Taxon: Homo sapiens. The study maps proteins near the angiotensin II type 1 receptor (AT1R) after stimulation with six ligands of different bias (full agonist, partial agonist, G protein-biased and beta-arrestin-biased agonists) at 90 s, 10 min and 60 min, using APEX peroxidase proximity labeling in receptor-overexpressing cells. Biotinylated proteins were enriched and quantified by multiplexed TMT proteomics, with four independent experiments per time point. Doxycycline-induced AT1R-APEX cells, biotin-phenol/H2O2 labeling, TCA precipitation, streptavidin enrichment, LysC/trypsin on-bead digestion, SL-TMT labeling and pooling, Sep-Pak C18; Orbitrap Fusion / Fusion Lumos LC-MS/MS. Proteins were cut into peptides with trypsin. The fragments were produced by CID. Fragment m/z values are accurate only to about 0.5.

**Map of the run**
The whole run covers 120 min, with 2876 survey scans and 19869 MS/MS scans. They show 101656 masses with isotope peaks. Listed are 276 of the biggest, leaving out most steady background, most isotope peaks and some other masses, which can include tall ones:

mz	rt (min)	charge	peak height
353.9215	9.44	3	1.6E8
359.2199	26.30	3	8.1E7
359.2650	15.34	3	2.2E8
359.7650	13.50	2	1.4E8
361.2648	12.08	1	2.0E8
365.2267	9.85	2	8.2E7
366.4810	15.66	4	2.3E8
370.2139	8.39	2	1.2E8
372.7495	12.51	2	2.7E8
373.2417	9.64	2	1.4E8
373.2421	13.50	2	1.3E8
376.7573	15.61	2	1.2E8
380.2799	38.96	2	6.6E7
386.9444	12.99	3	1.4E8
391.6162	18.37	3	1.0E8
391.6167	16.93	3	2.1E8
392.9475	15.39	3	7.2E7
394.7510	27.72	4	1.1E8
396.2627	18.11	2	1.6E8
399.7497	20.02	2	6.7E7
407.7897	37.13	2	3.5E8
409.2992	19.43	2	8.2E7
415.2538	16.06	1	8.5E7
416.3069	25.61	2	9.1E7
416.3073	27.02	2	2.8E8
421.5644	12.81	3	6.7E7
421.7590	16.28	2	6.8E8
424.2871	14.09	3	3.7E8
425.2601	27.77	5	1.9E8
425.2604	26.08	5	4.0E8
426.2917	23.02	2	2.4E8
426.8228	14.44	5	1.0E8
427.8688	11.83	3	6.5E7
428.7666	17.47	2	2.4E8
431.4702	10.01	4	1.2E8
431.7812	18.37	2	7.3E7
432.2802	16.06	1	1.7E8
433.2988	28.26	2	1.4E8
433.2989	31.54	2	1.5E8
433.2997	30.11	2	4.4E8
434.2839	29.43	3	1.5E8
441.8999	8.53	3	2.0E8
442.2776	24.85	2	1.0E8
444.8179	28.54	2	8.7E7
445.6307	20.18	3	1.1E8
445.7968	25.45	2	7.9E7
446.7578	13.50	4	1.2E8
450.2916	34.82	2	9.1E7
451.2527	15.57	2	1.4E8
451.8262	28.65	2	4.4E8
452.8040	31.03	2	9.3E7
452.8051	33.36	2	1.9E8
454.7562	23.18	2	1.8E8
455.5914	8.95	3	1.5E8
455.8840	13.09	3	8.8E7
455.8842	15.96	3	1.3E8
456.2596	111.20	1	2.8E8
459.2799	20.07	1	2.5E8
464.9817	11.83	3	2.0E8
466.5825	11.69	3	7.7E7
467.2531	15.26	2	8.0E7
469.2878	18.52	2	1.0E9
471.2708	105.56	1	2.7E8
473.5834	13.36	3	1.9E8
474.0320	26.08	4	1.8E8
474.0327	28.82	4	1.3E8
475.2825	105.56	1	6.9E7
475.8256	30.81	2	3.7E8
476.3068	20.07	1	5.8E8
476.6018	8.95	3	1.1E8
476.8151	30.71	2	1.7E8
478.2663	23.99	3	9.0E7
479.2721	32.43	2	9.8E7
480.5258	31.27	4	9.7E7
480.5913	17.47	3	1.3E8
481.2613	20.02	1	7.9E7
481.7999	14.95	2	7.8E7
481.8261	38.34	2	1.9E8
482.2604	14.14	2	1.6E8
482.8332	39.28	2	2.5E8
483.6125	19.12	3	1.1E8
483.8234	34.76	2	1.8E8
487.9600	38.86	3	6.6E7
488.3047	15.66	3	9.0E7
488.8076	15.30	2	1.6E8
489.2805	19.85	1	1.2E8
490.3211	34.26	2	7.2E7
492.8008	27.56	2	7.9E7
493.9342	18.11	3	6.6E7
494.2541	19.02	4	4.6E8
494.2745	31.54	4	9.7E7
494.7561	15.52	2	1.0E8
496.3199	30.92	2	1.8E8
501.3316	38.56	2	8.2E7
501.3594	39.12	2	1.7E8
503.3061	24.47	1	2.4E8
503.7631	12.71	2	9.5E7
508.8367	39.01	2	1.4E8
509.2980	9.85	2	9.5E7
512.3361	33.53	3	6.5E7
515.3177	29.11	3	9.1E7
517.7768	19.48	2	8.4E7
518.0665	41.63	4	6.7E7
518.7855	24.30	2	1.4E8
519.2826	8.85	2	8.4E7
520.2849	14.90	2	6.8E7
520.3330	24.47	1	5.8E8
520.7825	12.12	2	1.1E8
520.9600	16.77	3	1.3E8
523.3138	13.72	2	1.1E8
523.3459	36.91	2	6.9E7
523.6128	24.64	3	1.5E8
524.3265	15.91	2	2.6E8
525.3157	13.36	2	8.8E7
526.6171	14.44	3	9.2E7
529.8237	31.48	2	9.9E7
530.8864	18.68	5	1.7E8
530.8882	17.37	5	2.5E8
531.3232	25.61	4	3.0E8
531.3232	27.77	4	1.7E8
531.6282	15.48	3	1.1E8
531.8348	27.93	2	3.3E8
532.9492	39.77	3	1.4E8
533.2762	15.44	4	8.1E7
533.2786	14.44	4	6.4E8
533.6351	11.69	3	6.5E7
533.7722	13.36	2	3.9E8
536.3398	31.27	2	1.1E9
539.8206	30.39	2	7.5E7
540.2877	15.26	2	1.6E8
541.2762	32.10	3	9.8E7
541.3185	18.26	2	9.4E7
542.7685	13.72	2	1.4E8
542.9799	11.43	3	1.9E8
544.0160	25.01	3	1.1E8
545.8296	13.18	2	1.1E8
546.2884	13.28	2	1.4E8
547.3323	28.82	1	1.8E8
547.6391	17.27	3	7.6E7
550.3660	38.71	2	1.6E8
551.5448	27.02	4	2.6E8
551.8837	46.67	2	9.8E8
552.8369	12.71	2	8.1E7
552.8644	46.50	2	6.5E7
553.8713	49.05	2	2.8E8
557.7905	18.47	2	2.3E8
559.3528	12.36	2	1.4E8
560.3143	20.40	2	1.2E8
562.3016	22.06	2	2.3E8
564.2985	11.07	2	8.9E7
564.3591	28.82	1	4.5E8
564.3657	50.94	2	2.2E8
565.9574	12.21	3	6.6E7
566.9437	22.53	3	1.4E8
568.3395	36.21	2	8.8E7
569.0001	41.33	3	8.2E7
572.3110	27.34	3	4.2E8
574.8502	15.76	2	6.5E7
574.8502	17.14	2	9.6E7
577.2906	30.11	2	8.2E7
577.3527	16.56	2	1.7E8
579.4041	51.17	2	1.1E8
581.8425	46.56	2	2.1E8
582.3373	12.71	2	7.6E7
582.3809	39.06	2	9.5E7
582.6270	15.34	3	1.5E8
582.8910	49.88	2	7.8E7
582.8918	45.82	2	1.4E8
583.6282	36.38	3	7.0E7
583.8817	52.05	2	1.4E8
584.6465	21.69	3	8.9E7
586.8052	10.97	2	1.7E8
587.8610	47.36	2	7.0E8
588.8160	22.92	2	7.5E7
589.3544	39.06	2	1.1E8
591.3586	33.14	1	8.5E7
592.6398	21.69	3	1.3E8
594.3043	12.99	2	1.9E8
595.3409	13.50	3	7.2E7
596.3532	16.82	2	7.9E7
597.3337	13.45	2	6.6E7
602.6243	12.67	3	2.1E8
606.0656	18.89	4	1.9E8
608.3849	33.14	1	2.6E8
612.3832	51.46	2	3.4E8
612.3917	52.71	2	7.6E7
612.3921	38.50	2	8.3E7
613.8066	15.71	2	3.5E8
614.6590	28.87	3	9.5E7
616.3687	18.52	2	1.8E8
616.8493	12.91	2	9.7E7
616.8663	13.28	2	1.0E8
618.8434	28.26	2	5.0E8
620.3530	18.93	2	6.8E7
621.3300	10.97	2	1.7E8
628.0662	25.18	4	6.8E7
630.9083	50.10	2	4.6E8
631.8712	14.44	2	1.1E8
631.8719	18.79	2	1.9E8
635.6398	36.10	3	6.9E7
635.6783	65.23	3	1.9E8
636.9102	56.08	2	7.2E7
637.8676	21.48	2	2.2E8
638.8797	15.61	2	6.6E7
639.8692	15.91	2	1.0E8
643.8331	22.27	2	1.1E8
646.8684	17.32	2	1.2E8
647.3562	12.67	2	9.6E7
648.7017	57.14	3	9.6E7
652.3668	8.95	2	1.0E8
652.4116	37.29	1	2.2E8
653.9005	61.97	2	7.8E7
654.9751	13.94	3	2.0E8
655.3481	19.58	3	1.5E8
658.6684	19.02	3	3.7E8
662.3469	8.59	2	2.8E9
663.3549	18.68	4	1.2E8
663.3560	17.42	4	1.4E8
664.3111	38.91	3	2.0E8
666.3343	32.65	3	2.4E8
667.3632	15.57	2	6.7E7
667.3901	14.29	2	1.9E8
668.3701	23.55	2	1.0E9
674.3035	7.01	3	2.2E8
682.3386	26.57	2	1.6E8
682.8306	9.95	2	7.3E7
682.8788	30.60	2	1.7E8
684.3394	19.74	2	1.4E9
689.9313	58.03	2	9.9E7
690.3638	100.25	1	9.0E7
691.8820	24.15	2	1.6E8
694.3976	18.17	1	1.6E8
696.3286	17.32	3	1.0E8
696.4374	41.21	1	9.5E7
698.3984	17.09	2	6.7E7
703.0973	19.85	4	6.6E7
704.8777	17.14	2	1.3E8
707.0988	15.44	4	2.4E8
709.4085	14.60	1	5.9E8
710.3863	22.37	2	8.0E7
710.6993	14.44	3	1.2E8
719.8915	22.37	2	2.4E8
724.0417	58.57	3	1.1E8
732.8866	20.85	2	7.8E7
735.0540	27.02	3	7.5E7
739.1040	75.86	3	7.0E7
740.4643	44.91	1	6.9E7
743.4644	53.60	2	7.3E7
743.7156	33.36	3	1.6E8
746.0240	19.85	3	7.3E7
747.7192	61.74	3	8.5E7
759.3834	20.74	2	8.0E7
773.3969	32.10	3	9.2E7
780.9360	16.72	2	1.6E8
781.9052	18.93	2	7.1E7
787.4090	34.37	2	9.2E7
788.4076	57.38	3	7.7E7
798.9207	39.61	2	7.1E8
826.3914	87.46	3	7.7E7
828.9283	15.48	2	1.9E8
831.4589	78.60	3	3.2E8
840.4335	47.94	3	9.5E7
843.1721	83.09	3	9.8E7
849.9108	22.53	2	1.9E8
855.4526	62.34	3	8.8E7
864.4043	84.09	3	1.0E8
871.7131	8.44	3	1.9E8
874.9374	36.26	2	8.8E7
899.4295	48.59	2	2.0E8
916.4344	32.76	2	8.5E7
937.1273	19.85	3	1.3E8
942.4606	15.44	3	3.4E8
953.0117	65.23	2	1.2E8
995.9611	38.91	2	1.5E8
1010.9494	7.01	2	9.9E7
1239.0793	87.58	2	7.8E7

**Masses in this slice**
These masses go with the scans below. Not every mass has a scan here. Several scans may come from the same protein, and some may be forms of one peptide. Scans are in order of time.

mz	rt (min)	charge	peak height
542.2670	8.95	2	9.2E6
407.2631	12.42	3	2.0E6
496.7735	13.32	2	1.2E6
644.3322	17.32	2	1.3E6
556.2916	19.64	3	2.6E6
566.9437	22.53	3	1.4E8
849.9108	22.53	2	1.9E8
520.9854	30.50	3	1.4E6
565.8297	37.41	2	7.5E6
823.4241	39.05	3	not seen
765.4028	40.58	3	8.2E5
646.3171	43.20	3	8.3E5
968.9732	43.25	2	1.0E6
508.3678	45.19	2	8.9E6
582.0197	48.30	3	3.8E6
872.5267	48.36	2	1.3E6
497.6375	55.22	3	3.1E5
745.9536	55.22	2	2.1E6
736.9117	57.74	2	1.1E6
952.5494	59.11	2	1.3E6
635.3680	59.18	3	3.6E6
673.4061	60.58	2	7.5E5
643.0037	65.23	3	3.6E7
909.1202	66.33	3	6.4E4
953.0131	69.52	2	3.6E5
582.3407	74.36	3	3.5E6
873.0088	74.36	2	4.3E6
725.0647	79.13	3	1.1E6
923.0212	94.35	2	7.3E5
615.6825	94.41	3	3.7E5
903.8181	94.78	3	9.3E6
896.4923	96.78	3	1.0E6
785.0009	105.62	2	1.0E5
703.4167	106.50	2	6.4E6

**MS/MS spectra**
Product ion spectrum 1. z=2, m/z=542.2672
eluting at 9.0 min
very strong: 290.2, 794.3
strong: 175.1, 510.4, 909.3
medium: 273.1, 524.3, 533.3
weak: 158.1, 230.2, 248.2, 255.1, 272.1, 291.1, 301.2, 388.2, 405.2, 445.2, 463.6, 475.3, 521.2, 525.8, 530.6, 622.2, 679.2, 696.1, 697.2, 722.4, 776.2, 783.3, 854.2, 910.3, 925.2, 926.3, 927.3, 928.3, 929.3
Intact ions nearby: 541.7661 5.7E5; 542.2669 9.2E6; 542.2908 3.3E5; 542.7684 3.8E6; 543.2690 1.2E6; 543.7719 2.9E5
What each peak is: 175.1 (y1+), 290.2 (y2+), 783.3 (y7+), 301.2 (b1+), 475.3 (b3+), 622.2 (b4+), 794.3 (b6+), 909.3 (b7+), 533.3 (p-H2O++), 910.3 (b7+ isotope)
Rank 1: [+229.1629]-ASSFGDDR 99%

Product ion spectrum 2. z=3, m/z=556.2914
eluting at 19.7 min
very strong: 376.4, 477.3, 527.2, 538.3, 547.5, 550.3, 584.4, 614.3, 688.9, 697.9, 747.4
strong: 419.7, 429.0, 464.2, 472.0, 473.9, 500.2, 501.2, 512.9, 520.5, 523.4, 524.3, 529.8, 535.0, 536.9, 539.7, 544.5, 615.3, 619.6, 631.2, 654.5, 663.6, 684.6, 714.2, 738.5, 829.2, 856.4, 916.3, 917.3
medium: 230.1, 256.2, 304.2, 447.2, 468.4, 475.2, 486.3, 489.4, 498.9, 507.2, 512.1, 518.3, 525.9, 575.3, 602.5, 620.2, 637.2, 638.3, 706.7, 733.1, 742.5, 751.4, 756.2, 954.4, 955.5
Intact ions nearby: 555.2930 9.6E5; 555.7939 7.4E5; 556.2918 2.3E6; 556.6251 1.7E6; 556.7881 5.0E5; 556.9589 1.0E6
What each peak is: 429.0 (y4+), 500.2 (y5+), 714.2 (y7+), 916.3 (y9+), 527.2 (y10++), 614.3 (b4+), 751.4 (b5+), 376.4 (b5++), 419.7 (b6++), 477.3 (b7++), 584.4 (b9++), 620.2 (b10++), 663.6 (b11++), 706.7 (b12++), 756.2 (b13++), 468.4 (b7-H2O++), 654.5 (b11-H2O++), 747.4 (b13-H2O++), 550.3 (p-H2O+++), 615.3 (b4+ isotope), 917.3 (y9+ isotope)
Rank 1: [+229.1629]-TVAIHSDVDASSVH 99%

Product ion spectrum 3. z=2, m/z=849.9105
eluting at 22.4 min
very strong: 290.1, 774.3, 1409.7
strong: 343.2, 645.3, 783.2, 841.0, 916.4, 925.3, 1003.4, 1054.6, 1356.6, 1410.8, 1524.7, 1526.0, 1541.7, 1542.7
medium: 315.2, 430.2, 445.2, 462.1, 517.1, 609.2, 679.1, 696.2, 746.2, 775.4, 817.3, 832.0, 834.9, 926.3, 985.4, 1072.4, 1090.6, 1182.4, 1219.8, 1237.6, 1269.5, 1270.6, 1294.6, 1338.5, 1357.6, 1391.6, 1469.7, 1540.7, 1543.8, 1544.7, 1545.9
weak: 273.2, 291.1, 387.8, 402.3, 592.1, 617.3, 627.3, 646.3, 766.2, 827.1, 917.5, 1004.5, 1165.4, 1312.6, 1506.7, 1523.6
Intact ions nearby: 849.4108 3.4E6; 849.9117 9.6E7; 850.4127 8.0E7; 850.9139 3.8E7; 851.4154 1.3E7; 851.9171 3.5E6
Relative to scan 1, this peptide measures about 615.29 Da heavier. The peaks in common include scan 1's y2+ and y7+. Shifted by that mass: that scan's b1+ to 916.4 (b7+ here), b3+ to 1090.6 (b9+ here), b4+ to 1237.6 (b10+ here), b6+ to 1409.7 (b12+ here), b7+ to 1524.7 (b13+ here).
What each peak is: 290.1 (y2+), 462.1 (y4+), 609.2 (y5+), 696.2 (y6+), 783.2 (y7+), 925.3 (y9+), 1054.6 (y10+), 1182.4 (y11+), 1269.5 (y12+), 1356.6 (y13+), 343.2 (b1+), 430.2 (b2+), 517.1 (b3+), 645.3 (b4+), 774.3 (b5+), 916.4 (b7+), 1003.4 (b8+), 1090.6 (b9+), 1237.6 (b10+), 1294.6 (b11+), 1409.7 (b12+), 1524.7 (b13+), 273.2 (y2-NH3+), 445.2 (y4-NH3+), 766.2 (y7-NH3+), 1165.4 (y11-NH3+), 1338.5 (y13-H2O+), 627.3 (b4-H2O+), 985.4 (b8-H2O+), 1072.4 (b9-H2O+), 1391.6 (b12-H2O+), 1506.7 (b13-H2O+), 315.2 (a1+), 402.3 (a2+), 617.3 (a4+), 746.2 (a5+), 817.3 (a6+), 841.0 (p-H2O++), 646.3 (b4+ isotope), 775.4 (b5+ isotope), 917.5 (b7+ isotope), 926.3 (y9+ isotope), 1004.5 (b8+ isotope), 1270.6 (y12+ isotope), 1357.6 (y13+ isotope), 1410.8 (b12+ isotope)
Rank 1: [+229.1629]-LSSQEAASSFGDDR 99%

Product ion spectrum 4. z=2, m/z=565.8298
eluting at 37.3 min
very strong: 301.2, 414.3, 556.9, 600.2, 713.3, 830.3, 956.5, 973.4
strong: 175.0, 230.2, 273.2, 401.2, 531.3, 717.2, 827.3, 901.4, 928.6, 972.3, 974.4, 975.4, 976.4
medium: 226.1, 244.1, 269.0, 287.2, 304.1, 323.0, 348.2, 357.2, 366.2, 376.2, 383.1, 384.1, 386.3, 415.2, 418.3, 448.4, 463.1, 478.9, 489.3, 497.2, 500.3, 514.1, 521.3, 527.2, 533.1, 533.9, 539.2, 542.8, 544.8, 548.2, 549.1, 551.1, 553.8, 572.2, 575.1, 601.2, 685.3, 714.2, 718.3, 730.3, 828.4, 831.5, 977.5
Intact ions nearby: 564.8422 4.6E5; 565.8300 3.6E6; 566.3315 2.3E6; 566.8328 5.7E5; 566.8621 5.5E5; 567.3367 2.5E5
What each peak is: 175.0 (y1+), 304.1 (y2+), 418.3 (y3+), 531.3 (y4+), 717.2 (y5+), 830.3 (y6+), 301.2 (b1+), 414.3 (b2+), 600.2 (b3+), 713.3 (b4+), 827.3 (b5+), 956.5 (b6+), 287.2 (y2-NH3+), 401.2 (y3-NH3+), 273.2 (a1+), 386.3 (a2+), 572.2 (a3+), 556.9 (p-H2O++), 415.2 (b2+ isotope), 601.2 (b3+ isotope), 714.2 (b4+ isotope), 718.3 (y5+ isotope), 828.4 (b5+ isotope), 831.5 (y6+ isotope)
Rank 1: [+229.1629]-ALWLNER 99%

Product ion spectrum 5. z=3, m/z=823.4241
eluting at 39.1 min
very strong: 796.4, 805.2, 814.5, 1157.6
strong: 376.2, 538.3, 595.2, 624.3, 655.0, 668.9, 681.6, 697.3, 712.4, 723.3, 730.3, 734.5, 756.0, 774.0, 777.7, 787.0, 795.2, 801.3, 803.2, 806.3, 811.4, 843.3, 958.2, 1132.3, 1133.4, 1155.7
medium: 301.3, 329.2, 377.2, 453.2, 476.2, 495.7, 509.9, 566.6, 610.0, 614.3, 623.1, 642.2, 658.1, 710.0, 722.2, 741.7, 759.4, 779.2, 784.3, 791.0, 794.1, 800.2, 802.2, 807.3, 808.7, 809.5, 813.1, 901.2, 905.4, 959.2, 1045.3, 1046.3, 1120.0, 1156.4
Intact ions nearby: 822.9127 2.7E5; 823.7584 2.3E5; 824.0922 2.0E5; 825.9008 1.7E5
What each peak is: 610.0 (y6+), 901.2 (y9+), 958.2 (y10+), 1045.3 (y11+), 1132.3 (y12+), 905.4 (b5+), 453.2 (b5++), 509.9 (b6++), 538.3 (b7++), 595.2 (b9++), 712.4 (b11++), 756.0 (b12++), 784.3 (b13++), 813.1 (b14++), 566.6 (y12++ or b8++), 668.9 (y14++ or b10++), 697.3 (y7+ or y15++), 959.2 (y10+ isotope), 1046.3 (y11+ isotope), 1133.4 (y12+ isotope)
Rank 1: [+229.1629]-SSK[+229.1629]GSLGGGFSSGGFSGGSFSR 99%

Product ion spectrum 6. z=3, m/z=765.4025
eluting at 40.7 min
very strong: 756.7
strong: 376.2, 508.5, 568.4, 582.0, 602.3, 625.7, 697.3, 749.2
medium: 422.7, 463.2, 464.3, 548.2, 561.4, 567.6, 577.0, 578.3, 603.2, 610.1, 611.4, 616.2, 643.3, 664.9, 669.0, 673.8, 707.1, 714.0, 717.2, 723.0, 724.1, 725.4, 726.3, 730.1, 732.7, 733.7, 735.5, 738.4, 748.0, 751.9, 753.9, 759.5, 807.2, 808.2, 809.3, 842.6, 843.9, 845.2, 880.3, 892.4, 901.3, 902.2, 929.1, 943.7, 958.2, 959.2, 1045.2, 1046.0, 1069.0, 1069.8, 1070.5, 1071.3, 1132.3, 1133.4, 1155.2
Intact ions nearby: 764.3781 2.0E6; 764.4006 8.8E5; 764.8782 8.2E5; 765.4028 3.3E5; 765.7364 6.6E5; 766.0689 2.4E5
Compared with scan 5, the neutral mass is about 174.06 Da lighter. Recurring here: that scan's y9+ and y12+. Moved by the same mass, divided by the ion's charge: scan 5's b9++ to 508.5 (b7++ here), b11++ to 625.7 (b9++ here).
What each peak is: 901.3 (y9+), 1132.3 (y12+), 508.5 (b7++), 582.0 (b8++), 625.7 (b9++), 943.7 (b17++), 422.7 (y8++ or b4++), 669.0 (y14++ or b10++), 697.3 (y7+ or y15++), 726.3 (b12++ or y16++), 759.5 (p-H2O+++), 902.2 (y9+ isotope)
Rank 1: [+229.1629]-K[+229.1629]GSLGGGFSSGGFSGGSFSR 99%

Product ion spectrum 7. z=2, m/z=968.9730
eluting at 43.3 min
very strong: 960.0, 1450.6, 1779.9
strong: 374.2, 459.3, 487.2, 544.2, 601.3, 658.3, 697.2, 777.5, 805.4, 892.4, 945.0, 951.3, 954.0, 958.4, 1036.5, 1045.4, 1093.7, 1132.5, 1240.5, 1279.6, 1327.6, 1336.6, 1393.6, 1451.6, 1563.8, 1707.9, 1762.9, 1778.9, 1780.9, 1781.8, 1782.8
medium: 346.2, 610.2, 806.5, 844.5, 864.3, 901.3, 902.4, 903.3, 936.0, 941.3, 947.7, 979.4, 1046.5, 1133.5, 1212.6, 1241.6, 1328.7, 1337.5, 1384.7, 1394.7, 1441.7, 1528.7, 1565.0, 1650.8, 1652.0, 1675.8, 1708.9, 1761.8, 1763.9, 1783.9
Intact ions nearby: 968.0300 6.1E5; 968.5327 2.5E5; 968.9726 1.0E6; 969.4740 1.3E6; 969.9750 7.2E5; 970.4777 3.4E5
Against scan 5, the neutral mass is about 531.32 Da lighter. Recurring here: that scan's y6+, y9+, y10+, y11+ and y12+. Moved by the same mass: that scan's b5+ to 374.2 (b2+ here).
What each peak is: 610.2 (y6+), 697.2 (y7+), 844.5 (y8+), 901.3 (y9+), 958.4 (y10+), 1045.4 (y11+), 1132.5 (y12+), 1279.6 (y13+), 1336.6 (y14+), 1393.6 (y15+), 1450.6 (y16+), 1650.8 (y18+), 374.2 (b2+), 487.2 (b3+), 544.2 (b4+), 601.3 (b5+), 658.3 (b6+), 805.4 (b7+), 892.4 (b8+), 979.4 (b9+), 1036.5 (b10+), 1240.5 (b12+), 1327.6 (b13+), 1384.7 (b14+), 1441.7 (b15+), 1528.7 (b16+), 1675.8 (b17+), 1762.9 (b18+), 941.3 (y10-NH3+), 346.2 (a2+), 459.3 (a3+), 777.5 (a7+), 1212.6 (a12+), 960.0 (p-H2O++), 806.5 (b7+ isotope), 902.4 (y9+ isotope), 1046.5 (y11+ isotope), 1133.5 (y12+ isotope), 1241.6 (b12+ isotope), 1328.7 (b13+ isotope), 1337.5 (y14+ isotope), 1394.7 (y15+ isotope), 1451.6 (y16+ isotope), 1652.0 (y18+ isotope), 1763.9 (b18+ isotope)
Rank 1: [+229.1629]-GSLGGGFSSGGFSGGSFSR 99%

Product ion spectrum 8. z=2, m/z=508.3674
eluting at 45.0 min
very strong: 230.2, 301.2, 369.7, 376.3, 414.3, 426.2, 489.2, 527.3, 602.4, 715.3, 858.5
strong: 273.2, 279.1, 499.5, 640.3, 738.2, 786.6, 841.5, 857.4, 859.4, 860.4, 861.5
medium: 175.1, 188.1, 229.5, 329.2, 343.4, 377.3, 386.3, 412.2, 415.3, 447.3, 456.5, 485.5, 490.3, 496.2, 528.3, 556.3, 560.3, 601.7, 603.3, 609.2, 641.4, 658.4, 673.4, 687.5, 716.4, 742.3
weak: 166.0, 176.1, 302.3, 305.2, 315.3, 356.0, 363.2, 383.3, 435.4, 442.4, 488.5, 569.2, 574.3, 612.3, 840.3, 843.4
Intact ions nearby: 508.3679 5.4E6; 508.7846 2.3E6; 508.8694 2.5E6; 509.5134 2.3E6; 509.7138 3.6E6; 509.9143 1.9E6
What each peak is: no ion series assigned
Rank 1: no reliable match

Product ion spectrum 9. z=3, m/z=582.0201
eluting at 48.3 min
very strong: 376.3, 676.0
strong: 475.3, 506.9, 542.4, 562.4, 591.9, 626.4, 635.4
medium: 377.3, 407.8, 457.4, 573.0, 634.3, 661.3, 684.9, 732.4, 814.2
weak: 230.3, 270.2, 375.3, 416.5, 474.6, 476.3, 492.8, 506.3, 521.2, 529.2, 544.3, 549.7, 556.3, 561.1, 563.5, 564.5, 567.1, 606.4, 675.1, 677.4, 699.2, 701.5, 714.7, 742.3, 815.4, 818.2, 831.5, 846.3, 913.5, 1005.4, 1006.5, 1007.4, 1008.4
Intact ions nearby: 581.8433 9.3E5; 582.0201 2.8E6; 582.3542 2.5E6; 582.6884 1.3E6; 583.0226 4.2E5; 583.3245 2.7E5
What each peak is: 376.3 (y1+), 475.3 (y2+), 562.4 (y3+), 661.3 (y4+), 732.4 (y5+), 561.1 (b3+), 814.2 (b6+), 913.5 (b7+), 506.9 (b8++), 542.4 (b9++), 591.9 (b10++), 635.4 (b11++), 684.9 (b12++), 626.4 (b11-H2O++), 676.0 (b12-H2O++), 377.3 (y1+ isotope), 476.3 (y2+ isotope), 563.5 (y3+ isotope), 815.4 (b6+ isotope)
Rank 1: [+229.1629]-SPM[+15.9949]PGVVVAVSVK[+229.1629] 95%

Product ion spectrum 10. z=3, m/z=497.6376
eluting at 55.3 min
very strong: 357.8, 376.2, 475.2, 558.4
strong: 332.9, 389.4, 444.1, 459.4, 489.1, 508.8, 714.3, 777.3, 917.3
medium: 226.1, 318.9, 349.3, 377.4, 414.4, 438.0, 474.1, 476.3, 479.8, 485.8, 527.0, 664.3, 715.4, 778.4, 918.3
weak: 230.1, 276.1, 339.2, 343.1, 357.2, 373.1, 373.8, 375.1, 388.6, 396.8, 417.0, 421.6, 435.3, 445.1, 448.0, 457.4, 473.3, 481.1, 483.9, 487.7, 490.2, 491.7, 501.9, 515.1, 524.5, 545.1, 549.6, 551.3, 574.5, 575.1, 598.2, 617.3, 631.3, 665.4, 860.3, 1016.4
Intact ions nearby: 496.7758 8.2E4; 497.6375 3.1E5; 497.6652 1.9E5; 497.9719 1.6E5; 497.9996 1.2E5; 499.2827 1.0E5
What each peak is: 376.2 (y1+), 475.2 (y2+), 631.3 (y4+), 444.1 (b2+), 598.2 (b4+), 860.3 (b6+), 917.3 (b7+), 459.4 (b7++), 1016.4 (b8+), 508.8 (b8++), 558.4 (b9++), 377.4 (y1+ isotope), 445.1 (b2+ isotope), 476.3 (y2+ isotope), 918.3 (b7+ isotope)
Rank 1: [+229.1629]-TIPGFDGVVK[+229.1629] 99%

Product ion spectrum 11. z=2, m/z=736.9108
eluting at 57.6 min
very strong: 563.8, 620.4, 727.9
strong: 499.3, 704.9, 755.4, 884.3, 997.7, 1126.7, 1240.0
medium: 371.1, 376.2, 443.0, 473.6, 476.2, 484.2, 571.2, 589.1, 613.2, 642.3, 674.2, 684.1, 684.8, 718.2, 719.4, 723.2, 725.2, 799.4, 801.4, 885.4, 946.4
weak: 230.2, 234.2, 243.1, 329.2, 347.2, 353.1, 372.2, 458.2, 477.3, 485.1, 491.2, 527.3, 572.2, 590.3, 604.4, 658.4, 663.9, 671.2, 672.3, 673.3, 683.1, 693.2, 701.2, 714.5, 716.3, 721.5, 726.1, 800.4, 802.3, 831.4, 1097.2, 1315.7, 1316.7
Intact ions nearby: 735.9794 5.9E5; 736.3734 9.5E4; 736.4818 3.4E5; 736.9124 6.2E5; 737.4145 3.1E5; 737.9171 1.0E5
What each peak is: 234.2 (y2+), 347.2 (y3+), 476.2 (y4+), 589.1 (y5+), 718.2 (y6+), 831.4 (y7+), 443.0 (b2+), 642.3 (b4+), 755.4 (b5+), 997.7 (b7+), 1126.7 (b8+), 329.2 (y3-H2O+), 458.2 (y4-H2O+), 701.2 (y6-NH3+), 884.3 (b6+ or y8-H2O+), 727.9 (p-H2O++), 590.3 (y5+ isotope)
Rank 1: [+229.1629]-NVQALEIELQS 99%

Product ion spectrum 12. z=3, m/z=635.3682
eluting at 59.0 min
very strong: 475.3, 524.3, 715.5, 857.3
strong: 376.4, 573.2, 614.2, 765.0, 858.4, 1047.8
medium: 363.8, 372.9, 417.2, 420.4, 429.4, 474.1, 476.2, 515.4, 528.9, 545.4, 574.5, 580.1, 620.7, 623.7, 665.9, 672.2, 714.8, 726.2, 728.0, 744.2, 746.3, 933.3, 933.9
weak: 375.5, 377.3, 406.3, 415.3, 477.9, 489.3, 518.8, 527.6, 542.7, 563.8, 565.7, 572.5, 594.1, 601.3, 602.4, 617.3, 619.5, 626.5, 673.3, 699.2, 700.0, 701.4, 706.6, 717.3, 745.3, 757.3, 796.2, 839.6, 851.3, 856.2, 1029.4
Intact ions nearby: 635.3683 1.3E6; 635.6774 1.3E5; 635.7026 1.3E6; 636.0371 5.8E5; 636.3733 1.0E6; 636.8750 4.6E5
Relative to scan 10, this peptide measures about 413.19 Da heavier. Shared peaks include scan 10's y1+ and y2+. Shifted by that mass, divided by the ion's charge: scan 10's b2+ to 857.3 (b6+ here), b7++ to 665.9 (b11++ here), b8++ to 715.5 (b12++ here), b9++ to 765.0 (b13++ here).
What each peak is: 376.4 (y1+), 475.3 (y2+), 574.5 (y3+), 746.3 (y5+), 1047.8 (y8+), 524.3 (y8++), 744.2 (b5+), 857.3 (b6+), 429.4 (b6++), 665.9 (b11++), 715.5 (b12++), 765.0 (b13++), 515.4 (y8-H2O++), 377.3 (y1+ isotope), 476.2 (y2+ isotope), 745.3 (b5+ isotope), 858.4 (b6+ isotope)
Rank 1: [+229.1629]-AEVNTIPGFDGVVK[+229.1629] 99%

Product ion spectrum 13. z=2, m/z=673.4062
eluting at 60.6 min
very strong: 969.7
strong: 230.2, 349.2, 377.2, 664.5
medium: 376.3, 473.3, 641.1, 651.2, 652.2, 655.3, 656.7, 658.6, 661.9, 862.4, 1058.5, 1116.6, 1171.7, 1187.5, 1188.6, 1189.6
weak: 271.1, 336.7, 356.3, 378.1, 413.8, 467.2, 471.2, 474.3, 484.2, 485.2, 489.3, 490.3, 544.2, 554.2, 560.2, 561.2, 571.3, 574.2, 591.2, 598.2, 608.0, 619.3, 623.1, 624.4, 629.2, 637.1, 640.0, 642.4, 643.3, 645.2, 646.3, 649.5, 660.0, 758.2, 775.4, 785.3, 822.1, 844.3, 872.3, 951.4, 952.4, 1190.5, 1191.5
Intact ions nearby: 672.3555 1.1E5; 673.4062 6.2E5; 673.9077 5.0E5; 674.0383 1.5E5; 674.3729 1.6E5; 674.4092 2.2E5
What each peak is: 484.2 (y4+), 571.3 (y5+), 336.7 (y6++), 969.7 (y9+), 377.2 (b1+), 561.2 (b3+), 775.4 (b5+), 862.4 (b6+), 1058.5 (b8+), 1171.7 (b9+), 467.2 (y4-NH3+), 655.3 (y6-NH3+), 349.2 (a1+), 646.3 (a4+), 664.5 (p-H2O++), 378.1 (b1+ isotope)
Rank 1: [+229.1629]-FPSLTSPVLR 99%

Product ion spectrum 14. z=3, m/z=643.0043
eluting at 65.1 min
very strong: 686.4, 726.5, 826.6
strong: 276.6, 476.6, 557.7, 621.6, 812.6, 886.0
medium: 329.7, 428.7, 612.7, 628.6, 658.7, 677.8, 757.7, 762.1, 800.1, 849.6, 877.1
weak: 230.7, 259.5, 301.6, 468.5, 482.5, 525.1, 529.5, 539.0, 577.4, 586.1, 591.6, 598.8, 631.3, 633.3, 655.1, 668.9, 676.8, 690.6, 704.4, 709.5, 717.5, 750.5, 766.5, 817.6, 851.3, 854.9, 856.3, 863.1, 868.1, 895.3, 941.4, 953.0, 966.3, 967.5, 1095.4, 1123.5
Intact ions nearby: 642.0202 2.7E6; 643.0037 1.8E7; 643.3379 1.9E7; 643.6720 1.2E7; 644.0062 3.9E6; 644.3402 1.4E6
What each peak is: no ion series assigned
Rank 1: unidentified

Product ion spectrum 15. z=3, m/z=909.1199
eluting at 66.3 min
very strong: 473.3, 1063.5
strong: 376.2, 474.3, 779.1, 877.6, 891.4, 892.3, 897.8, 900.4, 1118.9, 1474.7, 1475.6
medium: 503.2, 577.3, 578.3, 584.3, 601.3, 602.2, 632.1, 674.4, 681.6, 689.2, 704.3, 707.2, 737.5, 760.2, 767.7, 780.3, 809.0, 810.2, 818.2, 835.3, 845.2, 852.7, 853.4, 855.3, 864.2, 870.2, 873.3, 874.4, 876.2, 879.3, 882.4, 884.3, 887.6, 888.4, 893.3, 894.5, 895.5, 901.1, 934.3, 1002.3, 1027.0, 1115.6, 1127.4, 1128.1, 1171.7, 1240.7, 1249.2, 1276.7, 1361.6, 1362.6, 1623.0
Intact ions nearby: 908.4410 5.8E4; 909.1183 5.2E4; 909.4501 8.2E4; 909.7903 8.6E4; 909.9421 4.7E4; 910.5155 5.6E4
What each peak is: 376.2 (y1+), 473.3 (y2+), 601.3 (y3+), 577.3 (b3+), 674.4 (b4+), 1361.6 (b10+), 681.6 (b10++), 1474.7 (b11+), 1063.5 (b16++), 584.3 (y3-NH3+), 474.3 (y2+ isotope), 578.3 (b3+ isotope), 1362.6 (b10+ isotope), 1475.6 (b11+ isotope)
Rank 1: [+229.1629]-FAEPDSEENIIFEENMQPK[+229.1629] 90%

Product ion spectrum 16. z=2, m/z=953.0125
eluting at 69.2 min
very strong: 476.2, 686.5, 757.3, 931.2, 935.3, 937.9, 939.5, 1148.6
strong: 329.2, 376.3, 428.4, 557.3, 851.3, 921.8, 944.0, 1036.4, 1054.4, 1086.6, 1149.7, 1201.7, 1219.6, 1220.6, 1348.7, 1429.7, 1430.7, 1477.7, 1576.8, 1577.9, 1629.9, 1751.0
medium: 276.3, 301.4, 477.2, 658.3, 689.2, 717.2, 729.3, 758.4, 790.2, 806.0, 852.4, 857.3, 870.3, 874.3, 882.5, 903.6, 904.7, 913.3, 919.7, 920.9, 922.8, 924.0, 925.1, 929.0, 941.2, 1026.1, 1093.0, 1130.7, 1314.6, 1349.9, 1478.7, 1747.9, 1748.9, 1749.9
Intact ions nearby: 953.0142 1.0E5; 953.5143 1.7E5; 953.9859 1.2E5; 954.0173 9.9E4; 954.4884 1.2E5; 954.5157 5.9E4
What each peak is: 276.3 (y2+), 476.2 (y4+), 851.3 (y7+), 1148.6 (y10+), 1219.6 (y11+), 1348.7 (y12+), 1477.7 (y13+), 1576.8 (y14+), 329.2 (b1+), 428.4 (b2+), 557.3 (b3+), 686.5 (b4+), 757.3 (b5+), 1201.7 (b9+), 1314.6 (b10+), 1429.7 (b11+), 1629.9 (b13+), 301.4 (a1+), 658.3 (a4+), 944.0 (p-H2O++), 477.2 (y4+ isotope), 758.4 (b5+ isotope), 852.4 (y7+ isotope), 1149.7 (y10+ isotope), 1220.6 (y11+ isotope), 1349.9 (y12+ isotope), 1430.7 (b11+ isotope), 1478.7 (y13+ isotope), 1577.9 (y14+ isotope)
Rank 1: [+229.1629]-VVEEAPSIFLDAETR 99%

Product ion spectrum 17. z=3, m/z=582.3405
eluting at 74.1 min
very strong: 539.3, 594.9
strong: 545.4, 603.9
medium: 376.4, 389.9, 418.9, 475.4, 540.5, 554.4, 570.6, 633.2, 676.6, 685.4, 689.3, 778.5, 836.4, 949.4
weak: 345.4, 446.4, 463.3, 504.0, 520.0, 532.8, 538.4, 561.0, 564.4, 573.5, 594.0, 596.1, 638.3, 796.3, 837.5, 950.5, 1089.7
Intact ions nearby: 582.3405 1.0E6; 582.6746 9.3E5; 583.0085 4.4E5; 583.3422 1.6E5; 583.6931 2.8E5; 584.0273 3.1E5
What each peak is: 376.4 (y1+), 539.3 (y2+), 638.3 (y3+), 796.3 (y5+), 689.3 (b4+), 836.4 (b5+), 418.9 (b5++), 949.4 (b6+), 475.4 (b6++), 504.0 (b7++), 554.4 (b8++), 603.9 (b9++), 685.4 (b10++), 778.5 (y5-H2O+), 446.4 (y6-H2O++), 545.4 (b8-H2O++), 594.9 (b9-H2O++), 540.5 (y2+ isotope), 837.5 (b5+ isotope), 950.5 (b6+ isotope)
Rank 1: [+229.1629]-MSIQFLGTVYK[+229.1629] 99%

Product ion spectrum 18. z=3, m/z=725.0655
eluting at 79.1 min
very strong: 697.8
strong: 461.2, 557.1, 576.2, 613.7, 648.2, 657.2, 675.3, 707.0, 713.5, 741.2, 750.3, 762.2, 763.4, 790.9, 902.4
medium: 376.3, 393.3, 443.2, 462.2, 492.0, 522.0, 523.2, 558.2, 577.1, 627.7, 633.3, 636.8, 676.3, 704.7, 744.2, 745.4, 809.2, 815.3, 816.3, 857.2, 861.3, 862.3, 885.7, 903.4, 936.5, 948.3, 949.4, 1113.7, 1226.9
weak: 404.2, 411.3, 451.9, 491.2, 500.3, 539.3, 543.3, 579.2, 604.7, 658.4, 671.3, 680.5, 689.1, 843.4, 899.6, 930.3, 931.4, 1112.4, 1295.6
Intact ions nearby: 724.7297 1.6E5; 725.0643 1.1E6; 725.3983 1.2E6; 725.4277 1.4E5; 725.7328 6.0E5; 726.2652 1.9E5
What each peak is: 404.2 (y3+), 461.2 (y4+), 576.2 (y5+), 675.3 (y6+), 762.2 (y7+), 861.3 (y8+), 948.3 (y9+), 636.8 (y12++), 815.3 (b5+), 902.4 (b6+), 1112.4 (b8+), 613.7 (b9++), 750.3 (b12++), 443.2 (y4-H2O+), 843.4 (y8-H2O+), 1295.6 (b10-NH3+), 697.8 (b11-H2O++), 648.2 (b10-H2O++ or b10-NH3++), 657.2 (y6-H2O+ or b10++), 744.2 (b4+ or y7-H2O+), 790.9 (b13-H2O++ or b13-NH3++), 462.2 (y4+ isotope), 577.1 (y5+ isotope), 676.3 (y6+ isotope), 763.4 (y7+ isotope), 903.4 (b6+ isotope)
Rank 1: [+229.1629]-TWNLASPLLSVSVDGTQR 99%

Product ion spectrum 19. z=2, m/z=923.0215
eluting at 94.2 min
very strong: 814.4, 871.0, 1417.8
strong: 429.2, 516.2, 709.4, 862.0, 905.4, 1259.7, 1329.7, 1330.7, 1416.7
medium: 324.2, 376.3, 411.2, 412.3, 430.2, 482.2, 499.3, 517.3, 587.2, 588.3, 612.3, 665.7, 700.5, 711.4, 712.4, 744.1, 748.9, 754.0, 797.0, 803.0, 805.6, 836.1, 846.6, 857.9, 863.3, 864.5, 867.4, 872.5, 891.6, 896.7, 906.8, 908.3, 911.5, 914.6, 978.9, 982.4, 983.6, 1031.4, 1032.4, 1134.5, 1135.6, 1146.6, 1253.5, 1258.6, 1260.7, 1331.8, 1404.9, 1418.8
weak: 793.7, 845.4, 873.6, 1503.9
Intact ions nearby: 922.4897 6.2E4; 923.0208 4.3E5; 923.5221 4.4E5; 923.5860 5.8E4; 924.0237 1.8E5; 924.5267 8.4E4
What each peak is: 516.2 (y5+), 587.2 (y6+), 700.5 (y7+), 814.4 (y8+), 845.4 (b6+), 1258.6 (b9+), 1329.7 (b10+), 1416.7 (b11+), 411.2 (y4-H2O+), 982.4 (y9-H2O+), 983.6 (y9-NH3+), 429.2 (y4+ or a2+), 517.3 (y5+ isotope)
Rank 1: [+229.1629]-LNVTSTWNLASPLLS 99%

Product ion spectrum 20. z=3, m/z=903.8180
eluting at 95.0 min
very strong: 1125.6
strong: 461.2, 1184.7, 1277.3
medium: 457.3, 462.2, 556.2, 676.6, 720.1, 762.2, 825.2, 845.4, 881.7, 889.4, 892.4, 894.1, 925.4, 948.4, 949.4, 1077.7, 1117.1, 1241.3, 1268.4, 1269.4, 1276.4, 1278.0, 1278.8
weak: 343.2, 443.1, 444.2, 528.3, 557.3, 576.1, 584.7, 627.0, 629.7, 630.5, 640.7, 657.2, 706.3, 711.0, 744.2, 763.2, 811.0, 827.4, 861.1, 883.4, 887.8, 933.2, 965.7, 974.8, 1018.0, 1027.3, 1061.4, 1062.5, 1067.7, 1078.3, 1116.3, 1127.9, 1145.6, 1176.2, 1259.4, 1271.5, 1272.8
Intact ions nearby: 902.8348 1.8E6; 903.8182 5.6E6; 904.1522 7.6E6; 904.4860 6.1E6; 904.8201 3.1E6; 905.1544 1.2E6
What each peak is: no ion series assigned
Rank 1: not identified

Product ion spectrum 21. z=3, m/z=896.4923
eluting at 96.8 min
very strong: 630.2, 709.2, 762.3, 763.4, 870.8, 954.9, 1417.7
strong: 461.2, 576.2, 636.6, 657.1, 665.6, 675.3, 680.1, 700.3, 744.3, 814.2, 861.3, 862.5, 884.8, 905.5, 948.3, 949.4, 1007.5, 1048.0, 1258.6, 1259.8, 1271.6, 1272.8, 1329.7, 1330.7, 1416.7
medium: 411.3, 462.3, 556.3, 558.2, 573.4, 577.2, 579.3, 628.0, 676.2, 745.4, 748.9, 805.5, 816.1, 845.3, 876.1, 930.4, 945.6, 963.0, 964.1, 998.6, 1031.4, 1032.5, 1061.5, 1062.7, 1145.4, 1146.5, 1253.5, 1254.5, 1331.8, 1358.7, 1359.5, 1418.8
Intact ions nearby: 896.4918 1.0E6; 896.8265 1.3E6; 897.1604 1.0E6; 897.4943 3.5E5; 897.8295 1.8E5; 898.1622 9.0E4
Against scan 18, this peptide measures about 514.28 Da heavier. The peaks in common include that scan's y4+, y5+, y6+, y7+, y8+, y9+ and y12++. Moved by the same mass, divided by the ion's charge: scan 18's b5+ to 1329.7 (b10+ here), b6+ to 1416.7 (b11+ here), b9++ to 870.8 (b14++ here).
What each peak is: 461.2 (y4+), 576.2 (y5+), 675.3 (y6+), 762.3 (y7+), 861.3 (y8+), 948.3 (y9+), 1061.5 (y10+), 1271.6 (y12+), 636.6 (y12++), 1358.7 (y13+), 680.1 (y13++), 556.3 (b3+), 744.3 (b5+), 845.3 (b6+), 1031.4 (b7+), 1145.4 (b8+), 573.4 (b8++), 1258.6 (b9+), 1329.7 (b10+), 1416.7 (b11+), 709.2 (b11++), 814.2 (b13++), 870.8 (b14++), 558.2 (y5-H2O+), 930.4 (y9-H2O+), 462.3 (y4+ isotope), 577.2 (y5+ isotope), 676.2 (y6+ isotope), 745.4 (b5+ isotope), 763.4 (y7+ isotope), 949.4 (y9+ isotope), 1032.5 (b7+ isotope)
Rank 1: [+229.1629]-LNVTSTWNLASPLLSVSVDGTQR 99%

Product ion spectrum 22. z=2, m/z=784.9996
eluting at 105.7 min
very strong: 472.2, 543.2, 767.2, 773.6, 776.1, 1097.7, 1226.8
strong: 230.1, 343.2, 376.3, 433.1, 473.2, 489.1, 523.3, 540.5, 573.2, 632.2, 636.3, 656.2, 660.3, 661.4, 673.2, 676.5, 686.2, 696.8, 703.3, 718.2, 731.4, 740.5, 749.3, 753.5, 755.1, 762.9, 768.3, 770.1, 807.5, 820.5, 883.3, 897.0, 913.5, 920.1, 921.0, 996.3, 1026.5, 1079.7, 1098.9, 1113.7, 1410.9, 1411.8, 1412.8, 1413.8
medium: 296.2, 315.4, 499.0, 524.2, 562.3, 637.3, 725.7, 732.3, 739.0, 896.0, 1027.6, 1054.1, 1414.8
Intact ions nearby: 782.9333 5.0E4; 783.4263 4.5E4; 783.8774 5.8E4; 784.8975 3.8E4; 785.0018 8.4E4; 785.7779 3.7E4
What each peak is: 573.2 (y5+), 686.2 (y6+), 913.5 (y8+), 1026.5 (y9+), 1097.7 (y10+), 1226.8 (y11+), 343.2 (b1+), 543.2 (b3+), 656.2 (b4+), 883.3 (b6+), 472.2 (y4+ or b2+), 776.1 (p-H2O++), 1027.6 (y9+ isotope)
Rank 1: [+229.1629]-LEALQVLTLLAR 98%

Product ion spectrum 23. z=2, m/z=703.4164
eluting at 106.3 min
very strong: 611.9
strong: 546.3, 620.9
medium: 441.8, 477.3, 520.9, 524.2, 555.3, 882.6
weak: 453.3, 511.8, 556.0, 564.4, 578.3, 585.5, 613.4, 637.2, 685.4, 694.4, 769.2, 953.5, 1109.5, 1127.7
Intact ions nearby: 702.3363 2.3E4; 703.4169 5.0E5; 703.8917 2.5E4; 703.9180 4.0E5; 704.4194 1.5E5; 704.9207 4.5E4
What each peak is: 453.3 (y4+), 524.2 (y5+), 769.2 (b5+), 882.6 (b6+), 953.5 (b7+), 1127.7 (b9+)
Rank 1: [+229.1629]-NQLLAIASSLF 90%

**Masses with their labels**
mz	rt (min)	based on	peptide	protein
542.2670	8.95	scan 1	[+229.1629]-ASSFGDDR	PCCA
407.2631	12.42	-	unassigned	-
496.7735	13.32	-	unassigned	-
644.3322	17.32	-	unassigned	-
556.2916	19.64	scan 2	[+229.1629]-TVAIHSDVDASSVH	PCCA
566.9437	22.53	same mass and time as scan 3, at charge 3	[+229.1629]-LSSQEAASSFGDDR	PCCA
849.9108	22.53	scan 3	[+229.1629]-LSSQEAASSFGDDR	PCCA
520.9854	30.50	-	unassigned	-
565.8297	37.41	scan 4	[+229.1629]-ALWLNER	PCCA
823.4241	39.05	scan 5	[+229.1629]-SSK[+229.1629]GSLGGGFSSGGFSGGSFSR	KRT10 (or a close relative), a contaminant
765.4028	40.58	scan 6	[+229.1629]-K[+229.1629]GSLGGGFSSGGFSGGSFSR	KRT10 (or a close relative), a contaminant
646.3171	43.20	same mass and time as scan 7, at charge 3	[+229.1629]-GSLGGGFSSGGFSGGSFSR	KRT10 (or a close relative), a contaminant
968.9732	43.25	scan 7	[+229.1629]-GSLGGGFSSGGFSGGSFSR	KRT10 (or a close relative), a contaminant
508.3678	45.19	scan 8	unassigned	-
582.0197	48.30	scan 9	[+229.1629]-SPM[+15.9949]PGVVVAVSVK[+229.1629]	PCCA
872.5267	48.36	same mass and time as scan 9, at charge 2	[+229.1629]-SPM[+15.9949]PGVVVAVSVK[+229.1629]	PCCA
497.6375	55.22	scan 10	[+229.1629]-TIPGFDGVVK[+229.1629]	PCCA
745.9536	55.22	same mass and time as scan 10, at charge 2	[+229.1629]-TIPGFDGVVK[+229.1629]	PCCA
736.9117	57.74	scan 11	[+229.1629]-NVQALEIELQS	KRT10 (or a close relative), a contaminant
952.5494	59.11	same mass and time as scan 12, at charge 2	[+229.1629]-AEVNTIPGFDGVVK[+229.1629]	PCCA
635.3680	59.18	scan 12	[+229.1629]-AEVNTIPGFDGVVK[+229.1629]	PCCA
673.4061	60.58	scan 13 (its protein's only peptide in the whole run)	[+229.1629]-FPSLTSPVLR	NHSL2 (rests on one peptide)
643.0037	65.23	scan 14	unassigned	-
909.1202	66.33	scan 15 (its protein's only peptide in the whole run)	[+229.1629]-FAEPDSEENIIFEENMQPK[+229.1629]	SOS1 (rests on one peptide)
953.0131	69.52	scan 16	[+229.1629]-VVEEAPSIFLDAETR	PCCA
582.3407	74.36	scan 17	[+229.1629]-MSIQFLGTVYK[+229.1629]	PCCA
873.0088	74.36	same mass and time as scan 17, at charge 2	[+229.1629]-MSIQFLGTVYK[+229.1629]	PCCA
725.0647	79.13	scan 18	[+229.1629]-TWNLASPLLSVSVDGTQR	PCCA
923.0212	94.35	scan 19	[+229.1629]-LNVTSTWNLASPLLS	PCCA
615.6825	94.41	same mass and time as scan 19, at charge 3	[+229.1629]-LNVTSTWNLASPLLS	PCCA
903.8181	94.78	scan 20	unassigned	-
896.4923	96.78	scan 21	[+229.1629]-LNVTSTWNLASPLLSVSVDGTQR	PCCA
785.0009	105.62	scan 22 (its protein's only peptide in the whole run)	[+229.1629]-LEALQVLTLLAR	HEATR6 (rests on one peptide)
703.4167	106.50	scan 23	[+229.1629]-NQLLAIASSLF	PCCA

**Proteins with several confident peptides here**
- Scans 1, 2, 3, 4, 9, 10, 12, 16, 17, 18, 19, 21 and 23: 13 peptides of Propionyl-CoA carboxylase alpha chain, mitochondrial (PCCA, P05165). These scans cover residues 89-102, 187-200, 244-257, 282-288, 299-313, 523-533, 590-612, 625-635 and 664-676 of its 728 residues.
- Scans 5, 6, 7 and 11: 4 peptides of Keratin, type I cytoskeletal 10 (KRT10, P13645), a common contaminant. These scans cover residues 38-59 and 371-381 of its 584 residues.